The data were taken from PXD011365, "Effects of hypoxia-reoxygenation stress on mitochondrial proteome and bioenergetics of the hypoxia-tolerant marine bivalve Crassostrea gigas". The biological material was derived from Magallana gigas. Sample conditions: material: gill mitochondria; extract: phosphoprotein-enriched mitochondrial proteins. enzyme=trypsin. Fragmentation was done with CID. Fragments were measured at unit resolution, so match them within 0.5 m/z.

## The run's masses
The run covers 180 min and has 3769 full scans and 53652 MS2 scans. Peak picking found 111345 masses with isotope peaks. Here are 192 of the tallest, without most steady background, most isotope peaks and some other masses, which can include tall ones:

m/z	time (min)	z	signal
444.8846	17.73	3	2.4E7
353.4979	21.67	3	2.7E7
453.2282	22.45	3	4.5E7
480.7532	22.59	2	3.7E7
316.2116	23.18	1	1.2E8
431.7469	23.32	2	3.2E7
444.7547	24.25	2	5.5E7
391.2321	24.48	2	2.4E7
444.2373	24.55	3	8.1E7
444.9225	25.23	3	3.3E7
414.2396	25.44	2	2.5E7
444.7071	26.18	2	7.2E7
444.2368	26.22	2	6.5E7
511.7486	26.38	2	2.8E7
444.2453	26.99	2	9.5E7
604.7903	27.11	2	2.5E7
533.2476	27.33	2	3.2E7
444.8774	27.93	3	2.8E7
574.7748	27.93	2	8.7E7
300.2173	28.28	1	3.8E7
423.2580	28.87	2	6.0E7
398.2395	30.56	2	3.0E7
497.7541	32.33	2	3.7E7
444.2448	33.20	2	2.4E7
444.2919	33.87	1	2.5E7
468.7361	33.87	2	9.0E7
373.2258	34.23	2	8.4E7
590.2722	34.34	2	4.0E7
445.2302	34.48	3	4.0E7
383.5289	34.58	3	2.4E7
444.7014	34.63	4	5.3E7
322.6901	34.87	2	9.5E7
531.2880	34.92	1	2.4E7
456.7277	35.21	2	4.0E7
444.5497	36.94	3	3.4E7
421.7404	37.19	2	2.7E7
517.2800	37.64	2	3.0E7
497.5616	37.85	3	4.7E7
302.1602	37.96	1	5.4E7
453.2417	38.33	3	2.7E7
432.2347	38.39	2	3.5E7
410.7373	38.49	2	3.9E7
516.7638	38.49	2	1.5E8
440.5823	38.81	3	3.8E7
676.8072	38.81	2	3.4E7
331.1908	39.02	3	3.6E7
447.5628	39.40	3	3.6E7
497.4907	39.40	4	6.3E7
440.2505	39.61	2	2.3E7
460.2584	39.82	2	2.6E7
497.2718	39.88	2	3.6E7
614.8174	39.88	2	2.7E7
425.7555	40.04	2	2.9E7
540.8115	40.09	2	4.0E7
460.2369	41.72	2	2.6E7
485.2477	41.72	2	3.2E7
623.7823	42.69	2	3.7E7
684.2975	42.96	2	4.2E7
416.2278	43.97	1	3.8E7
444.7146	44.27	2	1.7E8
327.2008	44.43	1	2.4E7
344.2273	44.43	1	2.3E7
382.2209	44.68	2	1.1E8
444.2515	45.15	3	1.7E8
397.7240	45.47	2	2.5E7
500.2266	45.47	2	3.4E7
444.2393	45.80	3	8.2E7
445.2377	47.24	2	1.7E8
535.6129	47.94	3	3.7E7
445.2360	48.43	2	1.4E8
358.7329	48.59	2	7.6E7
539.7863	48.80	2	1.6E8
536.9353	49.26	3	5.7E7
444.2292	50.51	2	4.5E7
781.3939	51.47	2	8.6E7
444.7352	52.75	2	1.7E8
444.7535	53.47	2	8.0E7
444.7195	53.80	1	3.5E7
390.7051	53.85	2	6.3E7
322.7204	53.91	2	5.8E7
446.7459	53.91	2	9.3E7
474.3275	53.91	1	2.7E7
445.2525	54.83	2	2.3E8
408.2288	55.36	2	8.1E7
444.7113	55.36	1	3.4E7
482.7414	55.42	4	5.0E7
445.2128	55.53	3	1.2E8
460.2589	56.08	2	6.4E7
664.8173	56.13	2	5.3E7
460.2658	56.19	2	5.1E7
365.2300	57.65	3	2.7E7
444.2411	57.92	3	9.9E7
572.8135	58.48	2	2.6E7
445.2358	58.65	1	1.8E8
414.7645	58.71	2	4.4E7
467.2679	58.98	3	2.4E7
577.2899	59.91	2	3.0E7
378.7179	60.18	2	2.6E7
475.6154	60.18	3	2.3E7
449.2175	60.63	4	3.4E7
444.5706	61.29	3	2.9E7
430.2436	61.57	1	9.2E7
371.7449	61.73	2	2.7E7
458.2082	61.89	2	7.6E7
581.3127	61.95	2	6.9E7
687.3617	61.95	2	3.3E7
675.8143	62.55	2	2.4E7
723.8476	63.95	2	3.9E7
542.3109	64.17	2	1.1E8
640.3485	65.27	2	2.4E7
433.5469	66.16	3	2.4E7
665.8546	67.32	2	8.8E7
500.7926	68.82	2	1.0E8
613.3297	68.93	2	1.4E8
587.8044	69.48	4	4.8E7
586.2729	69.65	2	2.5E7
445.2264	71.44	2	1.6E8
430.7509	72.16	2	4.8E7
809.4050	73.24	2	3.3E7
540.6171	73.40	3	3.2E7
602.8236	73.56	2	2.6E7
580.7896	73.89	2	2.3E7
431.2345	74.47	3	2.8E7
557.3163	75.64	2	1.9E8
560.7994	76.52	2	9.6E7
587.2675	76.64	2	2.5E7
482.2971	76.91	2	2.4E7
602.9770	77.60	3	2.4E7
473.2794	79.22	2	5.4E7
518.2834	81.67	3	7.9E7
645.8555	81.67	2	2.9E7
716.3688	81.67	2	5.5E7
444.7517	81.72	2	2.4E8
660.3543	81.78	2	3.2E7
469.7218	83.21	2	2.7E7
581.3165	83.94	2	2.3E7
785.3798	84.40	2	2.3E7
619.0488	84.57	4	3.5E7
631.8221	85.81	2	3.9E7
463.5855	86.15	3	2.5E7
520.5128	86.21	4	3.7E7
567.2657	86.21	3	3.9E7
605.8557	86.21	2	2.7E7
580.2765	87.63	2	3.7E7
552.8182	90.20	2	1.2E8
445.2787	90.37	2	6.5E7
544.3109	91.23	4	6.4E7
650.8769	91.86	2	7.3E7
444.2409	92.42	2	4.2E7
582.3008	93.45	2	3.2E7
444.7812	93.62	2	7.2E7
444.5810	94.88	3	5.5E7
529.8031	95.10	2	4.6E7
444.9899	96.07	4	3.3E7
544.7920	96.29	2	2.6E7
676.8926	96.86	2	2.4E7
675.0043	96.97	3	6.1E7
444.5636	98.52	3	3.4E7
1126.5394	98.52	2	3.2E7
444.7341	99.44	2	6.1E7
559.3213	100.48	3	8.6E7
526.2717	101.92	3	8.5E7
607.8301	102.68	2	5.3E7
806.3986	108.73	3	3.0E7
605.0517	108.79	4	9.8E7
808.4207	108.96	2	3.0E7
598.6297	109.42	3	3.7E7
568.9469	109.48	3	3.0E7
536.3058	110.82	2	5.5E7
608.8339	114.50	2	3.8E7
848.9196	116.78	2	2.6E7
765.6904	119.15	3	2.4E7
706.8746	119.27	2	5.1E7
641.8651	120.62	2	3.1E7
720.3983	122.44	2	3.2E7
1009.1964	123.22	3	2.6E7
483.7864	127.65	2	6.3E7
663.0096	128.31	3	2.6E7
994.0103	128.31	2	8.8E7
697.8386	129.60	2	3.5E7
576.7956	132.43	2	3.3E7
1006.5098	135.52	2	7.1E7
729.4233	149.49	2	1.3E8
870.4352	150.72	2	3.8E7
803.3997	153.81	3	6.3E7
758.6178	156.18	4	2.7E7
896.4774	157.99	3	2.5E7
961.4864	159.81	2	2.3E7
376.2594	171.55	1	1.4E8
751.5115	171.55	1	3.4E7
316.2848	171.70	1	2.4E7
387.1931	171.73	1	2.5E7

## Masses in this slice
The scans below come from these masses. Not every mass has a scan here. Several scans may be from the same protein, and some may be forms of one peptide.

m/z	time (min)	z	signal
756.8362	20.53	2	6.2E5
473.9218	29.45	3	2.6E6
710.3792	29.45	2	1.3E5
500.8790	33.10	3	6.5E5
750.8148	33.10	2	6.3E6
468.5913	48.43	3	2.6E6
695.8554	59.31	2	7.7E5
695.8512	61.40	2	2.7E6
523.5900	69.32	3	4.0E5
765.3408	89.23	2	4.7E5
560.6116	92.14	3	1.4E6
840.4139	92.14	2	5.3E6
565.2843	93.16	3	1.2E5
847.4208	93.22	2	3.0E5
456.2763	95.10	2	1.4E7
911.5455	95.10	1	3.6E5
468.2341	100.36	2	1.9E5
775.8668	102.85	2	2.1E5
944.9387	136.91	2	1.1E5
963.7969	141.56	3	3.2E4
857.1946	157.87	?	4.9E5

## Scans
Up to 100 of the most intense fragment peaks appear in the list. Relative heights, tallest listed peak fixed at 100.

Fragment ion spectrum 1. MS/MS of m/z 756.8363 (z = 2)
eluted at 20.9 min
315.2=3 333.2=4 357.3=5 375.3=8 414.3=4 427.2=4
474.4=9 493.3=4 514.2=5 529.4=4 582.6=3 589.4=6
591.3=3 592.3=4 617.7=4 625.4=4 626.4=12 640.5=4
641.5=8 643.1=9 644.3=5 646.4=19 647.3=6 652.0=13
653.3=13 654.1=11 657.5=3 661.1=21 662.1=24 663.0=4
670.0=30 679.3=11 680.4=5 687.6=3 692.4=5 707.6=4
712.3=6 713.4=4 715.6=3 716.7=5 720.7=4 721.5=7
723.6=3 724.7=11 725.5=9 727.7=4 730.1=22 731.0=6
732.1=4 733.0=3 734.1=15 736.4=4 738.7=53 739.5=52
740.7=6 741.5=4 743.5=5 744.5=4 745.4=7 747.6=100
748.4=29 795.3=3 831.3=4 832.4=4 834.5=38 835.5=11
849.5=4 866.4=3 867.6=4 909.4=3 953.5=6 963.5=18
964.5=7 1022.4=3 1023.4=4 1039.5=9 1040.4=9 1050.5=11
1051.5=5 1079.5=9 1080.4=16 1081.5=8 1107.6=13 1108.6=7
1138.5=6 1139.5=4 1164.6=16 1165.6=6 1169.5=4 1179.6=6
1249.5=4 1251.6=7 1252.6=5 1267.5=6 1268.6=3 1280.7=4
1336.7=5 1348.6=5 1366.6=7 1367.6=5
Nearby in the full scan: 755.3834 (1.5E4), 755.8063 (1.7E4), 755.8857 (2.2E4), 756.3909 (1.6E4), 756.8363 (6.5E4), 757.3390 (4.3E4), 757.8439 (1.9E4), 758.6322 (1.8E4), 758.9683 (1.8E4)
Peptide: SSSSGGSESTGDVEVK - 0.99
Explained peaks:
| m/z | ion |
|---|---|
| 375.3 | y(3) |
| 474.4 | y(4) |
| 589.4 | y(5) |
| 646.4 | y(6) |
| 834.5 | y(8) |
| 963.5 | y(9) |
| 1050.5 | y(10) |
| 1107.6 | y(11) |
| 1164.6 | y(12) |
| 1251.6 | y(13) |
| 626.4 | y(13)^2 |
| 670.0 | y(14)^2 |
| 679.3 | b(8) |
| 1039.5 | b(12) |
| 1138.5 | b(13) |
| 1267.5 | b(14) |
| 1366.6 | b(15) |
| 357.3 | y(3)-18 |
| 1249.5 | b(14)-18 |
| 1348.6 | b(15)-18 |
| 647.3 | y(6) 13C |
| 680.4 | b(8) 13C |
| 835.5 | y(8) 13C |
| 964.5 | y(9) 13C |
| 1051.5 | y(10) 13C |
| 1108.6 | y(11) 13C |
| 1139.5 | b(13) 13C |
| 1165.6 | y(12) 13C |
| 1252.6 | y(13) 13C |
| 1268.6 | b(14) 13C |
| 1367.6 | b(15) 13C |

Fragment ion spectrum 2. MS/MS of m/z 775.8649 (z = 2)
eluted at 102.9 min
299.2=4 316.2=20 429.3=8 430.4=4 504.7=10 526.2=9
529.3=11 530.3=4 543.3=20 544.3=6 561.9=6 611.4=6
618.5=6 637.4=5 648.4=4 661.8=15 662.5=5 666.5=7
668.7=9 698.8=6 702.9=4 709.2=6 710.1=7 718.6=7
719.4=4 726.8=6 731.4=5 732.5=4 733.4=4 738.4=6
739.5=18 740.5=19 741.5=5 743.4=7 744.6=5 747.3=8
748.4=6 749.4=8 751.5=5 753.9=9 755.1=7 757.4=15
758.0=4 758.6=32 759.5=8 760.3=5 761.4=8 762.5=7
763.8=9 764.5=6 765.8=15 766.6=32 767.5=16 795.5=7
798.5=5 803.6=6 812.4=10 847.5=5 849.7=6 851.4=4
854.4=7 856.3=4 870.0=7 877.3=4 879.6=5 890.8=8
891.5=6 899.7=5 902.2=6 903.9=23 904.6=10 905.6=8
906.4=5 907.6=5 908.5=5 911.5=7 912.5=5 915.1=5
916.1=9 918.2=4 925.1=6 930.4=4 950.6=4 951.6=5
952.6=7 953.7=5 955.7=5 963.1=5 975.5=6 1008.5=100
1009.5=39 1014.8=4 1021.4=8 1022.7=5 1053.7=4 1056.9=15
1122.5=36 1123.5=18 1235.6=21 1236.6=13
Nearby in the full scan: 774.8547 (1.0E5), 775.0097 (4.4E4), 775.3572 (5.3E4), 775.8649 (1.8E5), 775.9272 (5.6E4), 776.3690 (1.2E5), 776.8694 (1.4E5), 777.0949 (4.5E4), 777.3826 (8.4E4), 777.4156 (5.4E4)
Peptide: WEINPGDGAFYGPK - 0.99
Explained peaks:
| m/z | ion |
|---|---|
| 611.4 | y(5) |
| 739.5 | y(7) |
| 854.4 | y(8) |
| 911.5 | y(9) |
| 1008.5 | y(10) |
| 504.7 | y(10)^2 |
| 1122.5 | y(11) |
| 1235.6 | y(12) |
| 316.2 | b(2) |
| 429.3 | b(3) |
| 543.3 | b(4) |
| 812.4 | b(7) |
| 526.2 | b(4)-17 |
| 851.4 | b(8)-18 |
| 766.6 | precursor-18^2 |
| 544.3 | b(4) 13C |
| 1009.5 | y(10) 13C |
| 1123.5 | y(11) 13C |
| 1236.6 | y(12) 13C |

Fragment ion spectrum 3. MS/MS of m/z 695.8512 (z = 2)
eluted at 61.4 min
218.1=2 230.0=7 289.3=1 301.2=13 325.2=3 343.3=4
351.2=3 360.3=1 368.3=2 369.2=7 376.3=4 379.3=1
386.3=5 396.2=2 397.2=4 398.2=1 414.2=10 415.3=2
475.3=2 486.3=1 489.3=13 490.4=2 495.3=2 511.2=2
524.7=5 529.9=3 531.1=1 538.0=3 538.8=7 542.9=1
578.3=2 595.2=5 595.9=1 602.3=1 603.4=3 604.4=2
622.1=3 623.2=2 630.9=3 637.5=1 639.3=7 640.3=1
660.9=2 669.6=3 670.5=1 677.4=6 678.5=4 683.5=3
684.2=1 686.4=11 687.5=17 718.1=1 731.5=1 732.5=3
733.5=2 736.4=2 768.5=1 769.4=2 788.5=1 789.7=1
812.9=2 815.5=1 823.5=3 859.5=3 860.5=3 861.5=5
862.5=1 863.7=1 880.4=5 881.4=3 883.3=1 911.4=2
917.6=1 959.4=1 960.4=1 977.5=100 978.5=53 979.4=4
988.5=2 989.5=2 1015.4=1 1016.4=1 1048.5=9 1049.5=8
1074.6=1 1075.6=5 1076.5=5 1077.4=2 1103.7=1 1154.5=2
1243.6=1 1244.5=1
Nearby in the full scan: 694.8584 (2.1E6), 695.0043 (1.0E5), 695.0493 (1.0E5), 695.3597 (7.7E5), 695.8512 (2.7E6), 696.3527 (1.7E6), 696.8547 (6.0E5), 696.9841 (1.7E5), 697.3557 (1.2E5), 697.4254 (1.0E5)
Peptide: LN[Deamidated]NAPGSNFVSAAK - 0.70; alternatively LNN[Deamidated]APGSNFVSAAK - 0.25
The doubt is over which residue is modified.
Explained peaks (first sequence):
| m/z | ion |
|---|---|
| 376.3 | y(4) |
| 475.3 | y(5) |
| 736.4 | y(7) |
| 823.5 | y(8) |
| 880.4 | y(9) |
| 977.5 | y(10) |
| 489.3 | y(10)^2 |
| 1048.5 | y(11) |
| 524.7 | y(11)^2 |
| 639.3 | y(13)^2 |
| 343.3 | b(3) |
| 414.2 | b(4) |
| 325.2 | b(3)-18 |
| 396.2 | b(4)-18 |
| 397.2 | b(4)-17 |
| 386.3 | a(4) |
| 398.2 | b(4)-17 13C |
| 415.3 | b(4) 13C |
| 881.4 | y(9) 13C |
| 978.5 | y(10) 13C |

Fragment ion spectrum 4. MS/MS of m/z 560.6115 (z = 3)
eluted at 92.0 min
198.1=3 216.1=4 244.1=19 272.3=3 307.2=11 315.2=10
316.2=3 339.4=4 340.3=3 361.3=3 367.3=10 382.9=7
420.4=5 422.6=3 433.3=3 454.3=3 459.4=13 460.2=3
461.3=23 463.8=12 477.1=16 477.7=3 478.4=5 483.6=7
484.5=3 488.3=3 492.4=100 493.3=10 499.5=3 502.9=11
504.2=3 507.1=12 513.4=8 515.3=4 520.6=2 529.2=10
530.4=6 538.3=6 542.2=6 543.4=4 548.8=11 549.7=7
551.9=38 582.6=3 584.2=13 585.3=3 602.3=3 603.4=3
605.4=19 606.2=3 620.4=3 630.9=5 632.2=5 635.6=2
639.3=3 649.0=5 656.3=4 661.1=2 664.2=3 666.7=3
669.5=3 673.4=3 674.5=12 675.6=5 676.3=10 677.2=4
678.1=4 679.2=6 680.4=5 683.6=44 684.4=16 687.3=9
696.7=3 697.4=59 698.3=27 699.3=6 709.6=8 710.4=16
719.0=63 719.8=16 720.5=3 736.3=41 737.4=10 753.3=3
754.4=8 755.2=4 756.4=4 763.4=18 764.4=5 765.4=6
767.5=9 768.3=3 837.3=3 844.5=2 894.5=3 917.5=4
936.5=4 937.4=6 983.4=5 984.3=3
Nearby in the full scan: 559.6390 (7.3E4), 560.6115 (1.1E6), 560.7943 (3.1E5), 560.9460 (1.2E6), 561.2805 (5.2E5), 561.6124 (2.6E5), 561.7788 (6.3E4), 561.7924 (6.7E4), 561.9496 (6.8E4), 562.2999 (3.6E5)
Peptide: GWAPTAIGYSAQGLC[Carbamidomethyl]K - 0.99
Explained peaks:
| m/z | ion |
|---|---|
| 307.2 | y(2) |
| 477.1 | y(4) |
| 605.4 | y(5) |
| 676.3 | y(6) |
| 763.4 | y(7) |
| 463.8 | y(8)^2 |
| 983.4 | y(9) |
| 492.4 | y(9)^2 |
| 548.8 | y(10)^2 |
| 683.6 | y(13)^2 |
| 719.0 | y(14)^2 |
| 244.1 | b(2) |
| 315.2 | b(3) |
| 697.4 | b(7) |
| 754.4 | b(8) |
| 917.5 | b(9) |
| 459.4 | b(9)^2 |
| 502.9 | b(10)^2 |
| 687.3 | b(14)^2 |
| 767.5 | b(15)^2 |
| 674.5 | y(13)-18^2 |
| 216.1 | a(2) |
| 584.2 | b(6) or y(11)^2 |
| 606.2 | y(5) 13C |
| 677.2 | y(6) 13C |
| 698.3 | b(7) 13C |
| 755.2 | b(8) 13C |
| 764.4 | y(7) 13C |
| 984.3 | y(9) 13C |

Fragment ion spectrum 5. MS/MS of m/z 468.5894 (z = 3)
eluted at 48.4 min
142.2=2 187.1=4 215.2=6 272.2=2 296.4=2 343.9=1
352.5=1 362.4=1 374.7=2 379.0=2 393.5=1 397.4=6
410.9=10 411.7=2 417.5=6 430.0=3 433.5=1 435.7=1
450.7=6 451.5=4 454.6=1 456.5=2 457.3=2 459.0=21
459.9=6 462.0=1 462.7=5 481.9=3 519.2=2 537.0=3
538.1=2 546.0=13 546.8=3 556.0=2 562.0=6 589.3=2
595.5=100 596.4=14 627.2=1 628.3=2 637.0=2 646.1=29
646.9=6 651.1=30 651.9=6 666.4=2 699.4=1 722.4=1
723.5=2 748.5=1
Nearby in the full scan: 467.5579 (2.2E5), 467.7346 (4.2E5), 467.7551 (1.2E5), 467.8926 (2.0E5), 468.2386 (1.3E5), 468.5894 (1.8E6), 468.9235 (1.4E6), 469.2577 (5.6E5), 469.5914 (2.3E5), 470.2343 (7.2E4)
Peptide: LTVQEGGMKELAK - 0.99
Explained peaks:
| m/z | ion |
|---|---|
| 417.5 | y(8)^2 |
| 481.9 | y(9)^2 |
| 546.0 | y(10)^2 |
| 595.5 | y(11)^2 |
| 397.4 | y(11)^3 |
| 646.1 | y(12)^2 |
| 215.2 | b(2) |
| 187.1 | a(2) |
| 462.7 | precursor-18^3 |

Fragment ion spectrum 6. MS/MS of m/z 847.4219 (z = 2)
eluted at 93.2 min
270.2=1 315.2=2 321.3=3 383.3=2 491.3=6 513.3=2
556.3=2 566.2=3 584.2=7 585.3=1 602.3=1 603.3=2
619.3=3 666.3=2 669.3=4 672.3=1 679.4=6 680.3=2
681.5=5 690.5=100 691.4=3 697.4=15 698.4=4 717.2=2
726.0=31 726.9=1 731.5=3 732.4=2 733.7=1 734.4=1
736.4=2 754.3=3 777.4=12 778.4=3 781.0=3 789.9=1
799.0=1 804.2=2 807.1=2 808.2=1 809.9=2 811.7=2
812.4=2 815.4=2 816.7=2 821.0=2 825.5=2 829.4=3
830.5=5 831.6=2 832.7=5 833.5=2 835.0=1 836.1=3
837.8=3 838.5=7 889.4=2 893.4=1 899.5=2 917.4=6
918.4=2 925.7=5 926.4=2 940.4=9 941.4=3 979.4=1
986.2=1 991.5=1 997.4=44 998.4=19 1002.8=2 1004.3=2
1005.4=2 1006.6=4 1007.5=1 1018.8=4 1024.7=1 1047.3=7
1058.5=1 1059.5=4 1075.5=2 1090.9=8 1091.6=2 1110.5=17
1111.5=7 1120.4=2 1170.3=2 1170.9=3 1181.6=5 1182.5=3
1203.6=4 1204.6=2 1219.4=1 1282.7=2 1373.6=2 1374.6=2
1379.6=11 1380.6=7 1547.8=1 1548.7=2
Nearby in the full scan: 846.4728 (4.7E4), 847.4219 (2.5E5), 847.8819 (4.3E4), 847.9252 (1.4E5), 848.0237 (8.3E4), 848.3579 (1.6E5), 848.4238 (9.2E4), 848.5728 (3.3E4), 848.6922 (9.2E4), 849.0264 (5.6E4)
Against scan 4, the neutral mass is about 14.02 Da heavier. Recurring here: that scan's b(3), b(7), b(8) and b(9). Shifted by that mass: that scan's y(2) to 321.3, y(4) to 491.3, y(5) to 619.3, y(7) to 777.4, y(9) to 997.4.
Peptide: GWAPTAIGYSAQGLC[Propionamide]K - 0.90
Explained peaks:
| m/z | ion |
|---|---|
| 321.3 | y(2) |
| 491.3 | y(4) |
| 619.3 | y(5) |
| 777.4 | y(7) |
| 940.4 | y(8) |
| 997.4 | y(9) |
| 1110.5 | y(10) |
| 1181.6 | y(11) |
| 1379.6 | y(13) |
| 726.0 | y(14)^2 |
| 315.2 | b(3) |
| 584.2 | b(6) |
| 697.4 | b(7) |
| 754.3 | b(8) |
| 917.4 | b(9) |
| 1203.6 | b(12) |
| 1373.6 | b(14) |
| 566.2 | b(6)-18 |
| 679.4 | b(7)-18 |
| 736.4 | b(8)-18 |
| 899.5 | b(9)-18 |
| 669.3 | a(7) |
| 690.5 | y(6) or y(13)^2 |
| 838.5 | precursor-18^2 |
| 585.3 | b(6) 13C |
| 680.3 | b(7)-18 13C |
| 698.4 | b(7) 13C |
| 778.4 | y(7) 13C |
| 918.4 | b(9) 13C |
| 941.4 | y(8) 13C |
| 998.4 | y(9) 13C |
| 1111.5 | y(10) 13C |
| 1182.5 | y(11) 13C |
| 1204.6 | b(12) 13C |
| 1374.6 | b(14) 13C |
| 1380.6 | y(13) 13C |

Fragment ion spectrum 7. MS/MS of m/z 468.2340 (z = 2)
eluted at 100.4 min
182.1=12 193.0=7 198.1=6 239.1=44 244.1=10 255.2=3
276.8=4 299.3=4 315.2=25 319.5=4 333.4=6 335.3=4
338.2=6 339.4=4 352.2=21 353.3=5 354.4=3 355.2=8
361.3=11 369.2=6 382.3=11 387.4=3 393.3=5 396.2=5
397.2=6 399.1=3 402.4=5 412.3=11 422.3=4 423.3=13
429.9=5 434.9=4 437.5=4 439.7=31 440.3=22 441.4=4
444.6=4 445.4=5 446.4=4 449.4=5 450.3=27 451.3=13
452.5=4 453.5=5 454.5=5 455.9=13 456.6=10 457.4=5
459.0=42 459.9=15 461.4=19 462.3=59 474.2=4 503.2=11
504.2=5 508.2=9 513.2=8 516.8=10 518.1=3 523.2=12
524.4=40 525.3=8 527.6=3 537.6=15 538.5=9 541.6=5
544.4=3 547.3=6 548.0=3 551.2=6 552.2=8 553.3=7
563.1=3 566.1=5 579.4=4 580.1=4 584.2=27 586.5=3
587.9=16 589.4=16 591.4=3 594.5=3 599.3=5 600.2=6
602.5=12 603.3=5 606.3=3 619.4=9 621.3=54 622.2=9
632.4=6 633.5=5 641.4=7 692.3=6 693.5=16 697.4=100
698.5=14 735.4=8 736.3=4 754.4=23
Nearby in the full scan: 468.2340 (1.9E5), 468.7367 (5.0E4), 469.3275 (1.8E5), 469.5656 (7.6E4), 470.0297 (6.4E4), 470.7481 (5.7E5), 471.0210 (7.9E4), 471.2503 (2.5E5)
Against scan 4, the neutral mass is about 744.36 Da lighter. Shared peaks include that scan's b(2), b(3), b(7) and b(8). Moved by the same mass: that scan's y(9) to 239.1 (y(2) here).
Peptide: GWAPTAIGY - 0.99
Explained peaks:
| m/z | ion |
|---|---|
| 182.1 | y(1) |
| 239.1 | y(2) |
| 352.2 | y(3) |
| 423.3 | y(4) |
| 524.4 | y(5) |
| 621.3 | y(6) |
| 692.3 | y(7) |
| 244.1 | b(2) |
| 315.2 | b(3) |
| 412.3 | b(4) |
| 513.2 | b(5) |
| 584.2 | b(6) |
| 697.4 | b(7) |
| 754.4 | b(8) |
| 459.0 | precursor-18^2 |
| 353.3 | y(3) 13C |
| 525.3 | y(5) 13C |
| 622.2 | y(6) 13C |
| 698.5 | b(7) 13C |

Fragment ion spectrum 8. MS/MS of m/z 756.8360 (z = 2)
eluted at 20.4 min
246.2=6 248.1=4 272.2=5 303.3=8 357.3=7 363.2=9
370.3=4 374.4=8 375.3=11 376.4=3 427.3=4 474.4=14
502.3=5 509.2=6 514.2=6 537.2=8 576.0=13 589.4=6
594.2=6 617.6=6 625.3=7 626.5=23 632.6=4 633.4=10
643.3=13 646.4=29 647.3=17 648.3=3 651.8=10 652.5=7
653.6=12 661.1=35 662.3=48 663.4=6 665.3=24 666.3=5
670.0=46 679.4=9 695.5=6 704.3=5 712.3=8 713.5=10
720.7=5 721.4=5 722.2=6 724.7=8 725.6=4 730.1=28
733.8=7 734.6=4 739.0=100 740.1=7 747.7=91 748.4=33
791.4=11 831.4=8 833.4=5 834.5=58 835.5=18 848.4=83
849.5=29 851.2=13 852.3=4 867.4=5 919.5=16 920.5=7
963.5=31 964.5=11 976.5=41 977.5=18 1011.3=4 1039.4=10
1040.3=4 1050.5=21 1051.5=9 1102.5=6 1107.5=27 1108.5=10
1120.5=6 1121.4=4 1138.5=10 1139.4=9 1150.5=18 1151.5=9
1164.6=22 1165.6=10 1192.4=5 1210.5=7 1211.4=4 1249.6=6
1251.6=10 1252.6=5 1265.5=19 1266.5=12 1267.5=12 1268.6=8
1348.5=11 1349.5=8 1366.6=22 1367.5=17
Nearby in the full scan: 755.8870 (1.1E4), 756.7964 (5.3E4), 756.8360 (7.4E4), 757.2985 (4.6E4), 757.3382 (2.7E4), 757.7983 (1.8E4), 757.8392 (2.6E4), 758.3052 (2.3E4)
Same precursor as scan 1. Shared peaks include that scan's y(8), y(9), y(10), y(11), y(12), y(13), y(13)^2 and y(14)^2.
Peptide: SSSSGGSESTGDVEVK - 0.99
Explained peaks:
| m/z | ion |
|---|---|
| 246.2 | y(2) |
| 375.3 | y(3) |
| 474.4 | y(4) |
| 589.4 | y(5) |
| 646.4 | y(6) |
| 834.5 | y(8) |
| 963.5 | y(9) |
| 1050.5 | y(10) |
| 1107.5 | y(11) |
| 1164.6 | y(12) |
| 1251.6 | y(13) |
| 626.5 | y(13)^2 |
| 670.0 | y(14)^2 |
| 713.5 | y(15)^2 |
| 679.4 | b(8) |
| 867.4 | b(10) |
| 1039.4 | b(12) |
| 1138.5 | b(13) |
| 1366.6 | b(15) |
| 357.3 | y(3)-18 |
| 1120.5 | b(13)-18 |
| 1249.6 | b(14)-18 |
| 1348.5 | b(15)-18 |
| 747.7 | precursor-18^2 |
| 376.4 | y(3) 13C |
| 835.5 | y(8) 13C |
| 964.5 | y(9) 13C |
| 1040.3 | b(12) 13C |
| 1051.5 | y(10) 13C |
| 1108.5 | y(11) 13C |
| 1121.4 | b(13)-18 13C |
| 1139.4 | b(13) 13C |
| 1165.6 | y(12) 13C |
| 1252.6 | y(13) 13C |
| 1349.5 | b(15)-18 13C |
| 1367.5 | b(15) 13C |

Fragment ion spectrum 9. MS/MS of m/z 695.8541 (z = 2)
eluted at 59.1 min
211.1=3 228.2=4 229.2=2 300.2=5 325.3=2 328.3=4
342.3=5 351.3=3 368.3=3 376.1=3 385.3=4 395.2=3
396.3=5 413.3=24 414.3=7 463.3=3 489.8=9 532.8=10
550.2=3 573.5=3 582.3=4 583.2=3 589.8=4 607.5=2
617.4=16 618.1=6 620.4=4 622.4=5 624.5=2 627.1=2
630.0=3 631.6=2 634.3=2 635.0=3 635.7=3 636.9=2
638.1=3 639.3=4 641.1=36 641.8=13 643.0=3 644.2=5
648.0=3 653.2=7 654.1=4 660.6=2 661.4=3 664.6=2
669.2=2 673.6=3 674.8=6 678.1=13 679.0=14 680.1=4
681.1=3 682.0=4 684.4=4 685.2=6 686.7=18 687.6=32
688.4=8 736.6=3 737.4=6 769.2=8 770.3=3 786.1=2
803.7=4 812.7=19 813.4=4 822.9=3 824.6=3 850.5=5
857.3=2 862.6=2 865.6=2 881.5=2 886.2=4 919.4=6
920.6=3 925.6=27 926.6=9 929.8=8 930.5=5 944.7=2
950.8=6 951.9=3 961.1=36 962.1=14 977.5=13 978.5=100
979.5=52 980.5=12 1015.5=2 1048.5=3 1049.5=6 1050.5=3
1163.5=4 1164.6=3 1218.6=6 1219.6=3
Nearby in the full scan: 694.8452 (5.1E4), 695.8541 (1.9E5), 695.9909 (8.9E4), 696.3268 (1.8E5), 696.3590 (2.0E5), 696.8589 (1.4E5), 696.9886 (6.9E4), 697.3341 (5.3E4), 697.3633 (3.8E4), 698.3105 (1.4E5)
Peptide: LNNAPGSN[Deamidated]FVSAAK - 0.98
Explained peaks:
| m/z | ion |
|---|---|
| 376.1 | y(4) |
| 622.4 | y(6) |
| 737.4 | y(7) |
| 881.5 | y(9) |
| 978.5 | y(10) |
| 489.8 | y(10)^2 |
| 1049.5 | y(11) |
| 1163.5 | y(12) |
| 228.2 | b(2) |
| 342.3 | b(3) |
| 413.3 | b(4) |
| 1015.5 | b(10) |
| 211.1 | b(2)-17 |
| 325.3 | b(3)-17 |
| 395.2 | b(4)-18 |
| 396.3 | b(4)-17 |
| 550.2 | b(6)-17 |
| 385.3 | a(4) |
| 686.7 | precursor-18^2 |
| 414.3 | b(4) 13C |
| 979.5 | y(10) 13C |
| 1050.5 | y(11) 13C |
| 1164.6 | y(12) 13C |

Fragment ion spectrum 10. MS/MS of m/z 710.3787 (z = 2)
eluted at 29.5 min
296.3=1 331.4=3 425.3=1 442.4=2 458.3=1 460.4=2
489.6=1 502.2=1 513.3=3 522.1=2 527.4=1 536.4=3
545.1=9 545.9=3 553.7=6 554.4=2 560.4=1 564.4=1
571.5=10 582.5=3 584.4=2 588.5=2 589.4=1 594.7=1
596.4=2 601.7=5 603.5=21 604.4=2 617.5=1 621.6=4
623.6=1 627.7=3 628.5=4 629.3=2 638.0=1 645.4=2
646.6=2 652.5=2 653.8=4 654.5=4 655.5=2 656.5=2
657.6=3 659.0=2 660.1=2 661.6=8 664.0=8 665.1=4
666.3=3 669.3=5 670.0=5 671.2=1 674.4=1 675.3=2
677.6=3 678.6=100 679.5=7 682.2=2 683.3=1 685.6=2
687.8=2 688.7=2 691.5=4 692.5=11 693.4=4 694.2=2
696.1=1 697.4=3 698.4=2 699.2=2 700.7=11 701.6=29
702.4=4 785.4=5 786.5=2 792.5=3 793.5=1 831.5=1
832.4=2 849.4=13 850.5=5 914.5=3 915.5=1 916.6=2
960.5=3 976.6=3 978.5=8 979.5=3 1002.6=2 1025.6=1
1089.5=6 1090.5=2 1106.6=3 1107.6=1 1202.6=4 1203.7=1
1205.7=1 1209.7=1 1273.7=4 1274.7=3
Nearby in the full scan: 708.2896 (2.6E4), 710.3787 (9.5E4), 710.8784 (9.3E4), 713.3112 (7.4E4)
Peptide: LTVQEGGM[Oxidation]KELAK - 0.99
Explained peaks:
| m/z | ion |
|---|---|
| 331.4 | y(3) |
| 588.5 | y(5) |
| 792.5 | y(7) |
| 849.4 | y(8) |
| 978.5 | y(9) |
| 1106.6 | y(10) |
| 603.5 | y(11)^2 |
| 1202.6 | b(11) |
| 1273.7 | b(12) |
| 554.4 | b(5)-17 |
| 571.5 | b(5) or y(5)-17 |
| 701.6 | precursor-18^2 |
| 793.5 | y(7) 13C |
| 850.5 | y(8) 13C |
| 979.5 | y(9) 13C |
| 1107.6 | y(10) 13C |
| 1203.7 | b(11) 13C |
| 1274.7 | b(12) 13C |

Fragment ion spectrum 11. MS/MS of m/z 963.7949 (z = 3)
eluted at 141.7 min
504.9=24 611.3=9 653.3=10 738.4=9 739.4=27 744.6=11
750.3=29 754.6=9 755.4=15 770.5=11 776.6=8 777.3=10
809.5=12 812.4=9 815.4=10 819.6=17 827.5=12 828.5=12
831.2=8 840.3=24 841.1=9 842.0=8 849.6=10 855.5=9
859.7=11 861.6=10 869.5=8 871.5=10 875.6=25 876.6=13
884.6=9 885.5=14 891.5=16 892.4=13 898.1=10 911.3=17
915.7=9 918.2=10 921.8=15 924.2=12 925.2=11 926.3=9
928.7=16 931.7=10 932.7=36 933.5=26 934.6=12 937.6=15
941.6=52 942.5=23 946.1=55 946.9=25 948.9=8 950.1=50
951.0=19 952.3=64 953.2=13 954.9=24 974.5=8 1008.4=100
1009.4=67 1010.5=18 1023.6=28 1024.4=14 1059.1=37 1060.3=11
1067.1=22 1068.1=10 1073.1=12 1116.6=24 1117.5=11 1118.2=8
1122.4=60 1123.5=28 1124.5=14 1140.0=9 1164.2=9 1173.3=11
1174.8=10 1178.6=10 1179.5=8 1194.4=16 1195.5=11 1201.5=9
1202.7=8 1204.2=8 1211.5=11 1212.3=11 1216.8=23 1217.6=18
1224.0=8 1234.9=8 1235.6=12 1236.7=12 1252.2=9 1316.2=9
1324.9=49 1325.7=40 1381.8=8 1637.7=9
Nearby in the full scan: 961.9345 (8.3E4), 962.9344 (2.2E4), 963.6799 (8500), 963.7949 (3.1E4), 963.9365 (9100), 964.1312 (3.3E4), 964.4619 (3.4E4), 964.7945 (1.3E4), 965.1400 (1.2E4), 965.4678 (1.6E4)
Against scan 2, this peptide measures about 1338.65 Da heavier. Recurring here: scan 2's y(5), y(7), y(9), y(10), y(11) and y(12).
Peptide: QLSESLDAFGYKWEINPGDGAFYGPK - 0.99
Explained peaks:
| m/z | ion |
|---|---|
| 611.3 | y(5) |
| 739.4 | y(7) |
| 911.3 | y(9) |
| 1008.4 | y(10) |
| 1122.4 | y(11) |
| 1235.6 | y(12) |
| 950.1 | y(17)^2 |
| 1023.6 | y(18)^2 |
| 1059.1 | y(19)^2 |
| 1116.6 | y(20)^2 |
| 1173.3 | y(21)^2 |
| 1216.8 | y(22)^2 |
| 1324.9 | y(24)^2 |
| 1211.5 | b(11) |
| 884.6 | b(15)^2 |
| 941.6 | b(16)^2 |
| 1140.0 | b(21)^2 |
| 932.7 | b(16)-18^2 |
| 1009.4 | y(10) 13C |
| 1123.5 | y(11) 13C |

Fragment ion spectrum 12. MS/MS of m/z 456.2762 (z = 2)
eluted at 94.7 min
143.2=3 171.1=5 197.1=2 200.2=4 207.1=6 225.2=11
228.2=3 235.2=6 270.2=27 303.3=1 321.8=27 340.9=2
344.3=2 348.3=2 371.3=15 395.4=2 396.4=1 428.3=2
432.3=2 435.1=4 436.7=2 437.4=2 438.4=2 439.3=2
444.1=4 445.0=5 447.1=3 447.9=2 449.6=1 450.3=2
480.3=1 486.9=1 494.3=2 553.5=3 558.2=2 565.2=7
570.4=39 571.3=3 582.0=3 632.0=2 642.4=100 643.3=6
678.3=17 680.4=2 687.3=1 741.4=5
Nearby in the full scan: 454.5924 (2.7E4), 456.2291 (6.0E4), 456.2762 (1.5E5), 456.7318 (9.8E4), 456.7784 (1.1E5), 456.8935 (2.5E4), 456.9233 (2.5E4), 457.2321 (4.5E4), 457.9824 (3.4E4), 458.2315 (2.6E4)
Peptide: GLVPLWAR - 0.90
Explained peaks:
| m/z | ion |
|---|---|
| 642.4 | y(5) |
| 321.8 | y(5)^2 |
| 741.4 | y(6) |
| 371.3 | y(6)^2 |
| 171.1 | b(2) |
| 270.2 | b(3) |
| 228.2 | y(2)-18 |
| 143.2 | a(2) |
| 643.3 | y(5) 13C |

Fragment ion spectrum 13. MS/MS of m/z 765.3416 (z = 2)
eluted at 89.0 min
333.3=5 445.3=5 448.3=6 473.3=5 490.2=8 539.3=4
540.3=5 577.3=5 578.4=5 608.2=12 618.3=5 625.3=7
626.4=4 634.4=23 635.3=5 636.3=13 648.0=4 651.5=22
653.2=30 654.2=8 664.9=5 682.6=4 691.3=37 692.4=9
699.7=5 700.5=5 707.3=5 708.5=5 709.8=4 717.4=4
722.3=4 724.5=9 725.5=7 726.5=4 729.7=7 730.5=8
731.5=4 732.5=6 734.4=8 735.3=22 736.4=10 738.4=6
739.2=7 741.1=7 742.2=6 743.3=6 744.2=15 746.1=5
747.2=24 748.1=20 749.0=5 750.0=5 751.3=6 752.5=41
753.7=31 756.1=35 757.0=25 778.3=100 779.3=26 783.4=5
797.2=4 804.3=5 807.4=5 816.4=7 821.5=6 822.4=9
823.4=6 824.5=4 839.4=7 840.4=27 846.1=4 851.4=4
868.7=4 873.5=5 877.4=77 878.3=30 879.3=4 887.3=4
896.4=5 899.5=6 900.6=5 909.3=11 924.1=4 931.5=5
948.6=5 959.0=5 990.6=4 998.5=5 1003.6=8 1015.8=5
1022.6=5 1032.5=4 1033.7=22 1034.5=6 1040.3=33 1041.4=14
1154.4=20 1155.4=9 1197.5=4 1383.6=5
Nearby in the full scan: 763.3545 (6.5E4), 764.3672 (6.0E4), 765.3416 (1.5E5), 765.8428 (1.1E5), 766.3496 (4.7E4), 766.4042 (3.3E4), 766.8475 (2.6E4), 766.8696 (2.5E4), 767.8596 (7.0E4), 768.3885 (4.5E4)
Peptide: FDLNYVSGGEDGEK - 0.99
Explained peaks:
| m/z | ion |
|---|---|
| 333.3 | y(3) |
| 448.3 | y(4) |
| 577.3 | y(5) |
| 691.3 | y(7) |
| 778.3 | y(8) |
| 877.4 | y(9) |
| 1040.3 | y(10) |
| 1154.4 | y(11) |
| 490.2 | b(4) |
| 653.2 | b(5) |
| 752.5 | b(6) |
| 839.4 | b(7) |
| 896.4 | b(8) |
| 1197.5 | b(11) |
| 1383.6 | b(13) |
| 473.3 | b(4)-17 |
| 636.3 | b(5)-17 |
| 734.4 | b(6)-18 |
| 735.3 | b(6)-17 |
| 821.5 | b(7)-18 |
| 822.4 | b(7)-17 |
| 724.5 | a(6) |
| 634.4 | y(6) or y(12)^2 |
| 756.1 | precursor-18^2 |
| 654.2 | b(5) 13C |
| 692.4 | y(7) 13C |
| 736.4 | b(6)-17 13C |
| 779.3 | y(8) 13C |
| 823.4 | b(7)-17 13C |
| 878.3 | y(9) 13C |
| 1041.4 | y(10) 13C |
| 1155.4 | y(11) 13C |

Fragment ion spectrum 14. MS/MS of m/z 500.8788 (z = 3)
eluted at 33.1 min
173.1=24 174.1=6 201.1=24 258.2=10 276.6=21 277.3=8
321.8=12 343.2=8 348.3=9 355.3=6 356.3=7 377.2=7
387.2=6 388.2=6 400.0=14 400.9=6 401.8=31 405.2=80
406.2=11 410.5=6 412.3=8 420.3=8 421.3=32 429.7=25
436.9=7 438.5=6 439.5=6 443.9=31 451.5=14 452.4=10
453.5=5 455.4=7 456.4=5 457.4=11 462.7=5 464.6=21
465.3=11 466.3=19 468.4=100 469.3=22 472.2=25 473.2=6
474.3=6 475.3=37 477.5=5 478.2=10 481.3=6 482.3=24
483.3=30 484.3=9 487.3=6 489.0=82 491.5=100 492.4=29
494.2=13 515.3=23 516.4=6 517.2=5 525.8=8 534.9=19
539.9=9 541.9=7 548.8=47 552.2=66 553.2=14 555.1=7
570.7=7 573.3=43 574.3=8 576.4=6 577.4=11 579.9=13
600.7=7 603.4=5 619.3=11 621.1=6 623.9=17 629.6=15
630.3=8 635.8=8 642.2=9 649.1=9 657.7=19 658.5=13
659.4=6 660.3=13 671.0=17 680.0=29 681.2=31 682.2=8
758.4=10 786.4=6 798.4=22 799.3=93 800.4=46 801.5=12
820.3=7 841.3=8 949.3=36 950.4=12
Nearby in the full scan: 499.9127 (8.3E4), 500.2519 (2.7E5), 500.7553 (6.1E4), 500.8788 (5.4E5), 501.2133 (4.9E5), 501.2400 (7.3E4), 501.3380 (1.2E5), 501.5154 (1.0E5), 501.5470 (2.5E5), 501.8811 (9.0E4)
Peptide: AAAEETSC[Carbamidomethyl]EFGSNK - 0.99
Explained peaks:
| m/z | ion |
|---|---|
| 348.3 | y(3) |
| 405.2 | y(4) |
| 552.2 | y(5) |
| 276.6 | y(5)^2 |
| 681.2 | y(6) |
| 841.3 | y(7) |
| 421.3 | y(7)^2 |
| 464.6 | y(8)^2 |
| 515.3 | y(9)^2 |
| 579.9 | y(10)^2 |
| 680.0 | y(12)^2 |
| 343.2 | b(4) |
| 472.2 | b(5) |
| 573.3 | b(6) |
| 660.3 | b(7) |
| 820.3 | b(8) |
| 949.3 | b(9) |
| 475.3 | b(9)^2 |
| 548.8 | b(10)^2 |
| 577.4 | b(11)^2 |
| 387.2 | y(4)-18 |
| 642.2 | b(7)-18 |
| 321.8 | b(7)-18^2 |
| 401.8 | b(8)-18^2 |
| 466.3 | b(9)-18^2 |
| 406.2 | y(4) 13C |
| 473.2 | b(5) 13C |
| 553.2 | y(5) 13C |
| 574.3 | b(6) 13C |
| 682.2 | y(6) 13C |
| 950.4 | b(9) 13C |

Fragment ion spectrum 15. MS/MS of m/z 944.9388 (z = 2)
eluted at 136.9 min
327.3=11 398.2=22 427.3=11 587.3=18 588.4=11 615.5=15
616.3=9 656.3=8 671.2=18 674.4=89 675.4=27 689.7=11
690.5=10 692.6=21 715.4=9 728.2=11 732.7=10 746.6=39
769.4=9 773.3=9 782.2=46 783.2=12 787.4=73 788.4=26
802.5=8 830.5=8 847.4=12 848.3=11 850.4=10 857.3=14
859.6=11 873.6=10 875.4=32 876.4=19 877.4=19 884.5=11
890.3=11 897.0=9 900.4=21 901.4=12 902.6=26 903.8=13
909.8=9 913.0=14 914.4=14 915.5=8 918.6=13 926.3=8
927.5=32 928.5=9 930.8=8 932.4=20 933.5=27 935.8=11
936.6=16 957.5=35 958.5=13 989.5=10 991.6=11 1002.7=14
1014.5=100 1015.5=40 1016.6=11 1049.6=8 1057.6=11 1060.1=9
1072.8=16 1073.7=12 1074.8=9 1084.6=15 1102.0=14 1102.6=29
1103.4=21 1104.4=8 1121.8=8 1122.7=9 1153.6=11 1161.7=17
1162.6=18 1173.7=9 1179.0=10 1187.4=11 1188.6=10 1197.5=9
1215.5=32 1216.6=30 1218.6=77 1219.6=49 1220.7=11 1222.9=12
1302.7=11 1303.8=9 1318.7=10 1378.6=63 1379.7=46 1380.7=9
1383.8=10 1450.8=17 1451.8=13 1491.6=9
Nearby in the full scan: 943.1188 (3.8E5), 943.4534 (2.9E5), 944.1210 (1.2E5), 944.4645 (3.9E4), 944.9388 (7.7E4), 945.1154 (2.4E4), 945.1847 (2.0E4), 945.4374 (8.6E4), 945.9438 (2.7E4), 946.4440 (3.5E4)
Peptide: YYALC[Carbamidomethyl]GFGGILSC[Carbamidomethyl]GITH - 0.99
Explained peaks:
| m/z | ion |
|---|---|
| 427.3 | y(4) |
| 587.3 | y(5) |
| 674.4 | y(6) |
| 787.4 | y(7) |
| 900.4 | y(8) |
| 957.5 | y(9) |
| 1014.5 | y(10) |
| 1161.7 | y(11) |
| 1218.6 | y(12) |
| 1378.6 | y(13) |
| 1491.6 | y(14) |
| 746.6 | y(14)^2 |
| 782.2 | y(15)^2 |
| 398.2 | b(3) |
| 671.2 | b(5) |
| 875.4 | b(7) |
| 932.4 | b(8) |
| 989.5 | b(9) |
| 1102.6 | b(10) |
| 1215.5 | b(11) |
| 1302.7 | b(12) |
| 656.3 | y(6)-18 |
| 769.4 | y(7)-18 |
| 857.3 | b(7)-18 |
| 914.4 | b(8)-18 |
| 1084.6 | b(10)-18 |
| 847.4 | a(7) |
| 675.4 | y(6) 13C |
| 788.4 | y(7) 13C |
| 876.4 | b(7) 13C |
| 901.4 | y(8) 13C |
| 915.5 | b(8)-18 13C |
| 958.5 | y(9) 13C |
| 1015.5 | y(10) 13C |
| 1103.4 | b(10) 13C |
| 1216.6 | b(11) 13C |
| 1219.6 | y(12) 13C |
| 1303.8 | b(12) 13C |
| 1379.7 | y(13) 13C |

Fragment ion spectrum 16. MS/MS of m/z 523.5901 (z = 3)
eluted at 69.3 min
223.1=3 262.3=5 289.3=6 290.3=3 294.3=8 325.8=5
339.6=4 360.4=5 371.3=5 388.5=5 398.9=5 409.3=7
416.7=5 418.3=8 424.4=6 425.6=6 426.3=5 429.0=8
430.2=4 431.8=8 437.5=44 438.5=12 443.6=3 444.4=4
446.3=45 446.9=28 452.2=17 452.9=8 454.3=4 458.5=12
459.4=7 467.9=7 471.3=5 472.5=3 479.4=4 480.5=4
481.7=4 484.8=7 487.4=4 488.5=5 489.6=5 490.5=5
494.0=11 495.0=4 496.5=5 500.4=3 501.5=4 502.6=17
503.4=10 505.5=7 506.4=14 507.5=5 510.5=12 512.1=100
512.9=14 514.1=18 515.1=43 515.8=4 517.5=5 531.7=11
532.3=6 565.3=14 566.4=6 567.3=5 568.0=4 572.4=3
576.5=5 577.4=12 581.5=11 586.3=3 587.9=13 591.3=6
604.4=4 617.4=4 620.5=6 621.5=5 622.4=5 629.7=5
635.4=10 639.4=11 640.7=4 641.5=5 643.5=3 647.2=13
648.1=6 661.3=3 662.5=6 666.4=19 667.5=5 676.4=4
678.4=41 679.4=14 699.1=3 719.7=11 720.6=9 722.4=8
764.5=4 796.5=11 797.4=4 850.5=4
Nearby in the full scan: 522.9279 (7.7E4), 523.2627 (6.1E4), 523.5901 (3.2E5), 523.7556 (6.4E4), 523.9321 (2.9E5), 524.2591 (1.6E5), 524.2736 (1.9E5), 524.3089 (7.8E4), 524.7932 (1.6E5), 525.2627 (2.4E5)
Peptide: C[Carbamidomethyl]KELFPQTFEGGR - 0.99
Explained peaks:
| m/z | ion |
|---|---|
| 565.3 | y(5) |
| 666.4 | y(6) |
| 446.3 | y(8)^2 |
| 678.4 | b(5) |
| 452.2 | b(7)^2 |
| 437.5 | y(8)-18^2 |
| 494.0 | b(8)-18^2 |
| 418.3 | y(4) or b(3) |
| 566.4 | y(5) 13C |
| 667.5 | y(6) 13C |
| 679.4 | b(5) 13C |

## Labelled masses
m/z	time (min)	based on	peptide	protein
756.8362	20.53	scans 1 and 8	SSSSGGSESTGDVEVK	DUF1279 domain-containing protein (A0A8W8P118)
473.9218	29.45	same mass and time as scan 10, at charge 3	LTVQEGGM[Oxidation]KELAK	Phosphate carrier protein, mitochondrial (K1QYT5)
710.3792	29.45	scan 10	LTVQEGGM[Oxidation]KELAK	Phosphate carrier protein, mitochondrial (K1QYT5)
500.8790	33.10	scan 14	AAAEETSC[Carbamidomethyl]EFGSNK	Phosphate carrier protein, mitochondrial (K1QYT5)
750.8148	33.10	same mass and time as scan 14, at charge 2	AAAEETSC[Carbamidomethyl]EFGSNK	Phosphate carrier protein, mitochondrial (K1QYT5)
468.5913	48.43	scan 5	LTVQEGGMKELAK	Phosphate carrier protein, mitochondrial (K1QYT5)
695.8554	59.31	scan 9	LNNAPGSN[Deamidated]FVSAAK	Phosphate carrier protein, mitochondrial (K1QYT5)
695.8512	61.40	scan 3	LN[Deamidated]NAPGSNFVSAAK (site uncertain)	Phosphate carrier protein, mitochondrial (K1QYT5)
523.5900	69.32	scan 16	C[Carbamidomethyl]KELFPQTFEGGR	Mitochondrial import receptor subunit TOM40-like protein 1 (A0A8W8KUA5)
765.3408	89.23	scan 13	FDLNYVSGGEDGEK	threonine--tRNA ligase (A0A8W8HP85)
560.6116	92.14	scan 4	GWAPTAIGYSAQGLC[Carbamidomethyl]K	Phosphate carrier protein, mitochondrial (K1QYT5)
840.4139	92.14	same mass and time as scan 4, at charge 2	GWAPTAIGYSAQGLC[Carbamidomethyl]K	Phosphate carrier protein, mitochondrial (K1QYT5)
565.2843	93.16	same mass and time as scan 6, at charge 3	GWAPTAIGYSAQGLC[Propionamide]K	Phosphate carrier protein, mitochondrial (K1QYT5)
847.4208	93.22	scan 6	GWAPTAIGYSAQGLC[Propionamide]K	Phosphate carrier protein, mitochondrial (K1QYT5)
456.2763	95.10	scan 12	GLVPLWAR	Phosphate carrier protein, mitochondrial (K1QYT5)
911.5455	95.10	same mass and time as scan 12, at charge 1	GLVPLWAR	Phosphate carrier protein, mitochondrial (K1QYT5)
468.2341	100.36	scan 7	GWAPTAIGY	Phosphate carrier protein, mitochondrial (K1QYT5)
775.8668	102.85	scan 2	WEINPGDGAFYGPK	threonine--tRNA ligase (A0A8W8HP85)
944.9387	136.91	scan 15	YYALC[Carbamidomethyl]GFGGILSC[Carbamidomethyl]GITH	Phosphate carrier protein, mitochondrial (K1QYT5)
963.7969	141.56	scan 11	QLSESLDAFGYKWEINPGDGAFYGPK	threonine--tRNA ligase (A0A8W8HP85)
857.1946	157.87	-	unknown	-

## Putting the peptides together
- Scans 2, 11 and 13: 3 peptides of threonine--tRNA ligase (A0A8W8HP85, Magallana gigas). These scans cover residues 508-533 and 561-574 of its 715 residues.
- Scans 3, 4, 5, 6, 7, 9, 10, 12, 14 and 15: 7 peptides of Phosphate carrier protein, mitochondrial (CGI_10012871, K1QYT5, Magallana gigas). These scans cover residues 191-221, 250-278, 360-367 and 432-445 of its 503 residues.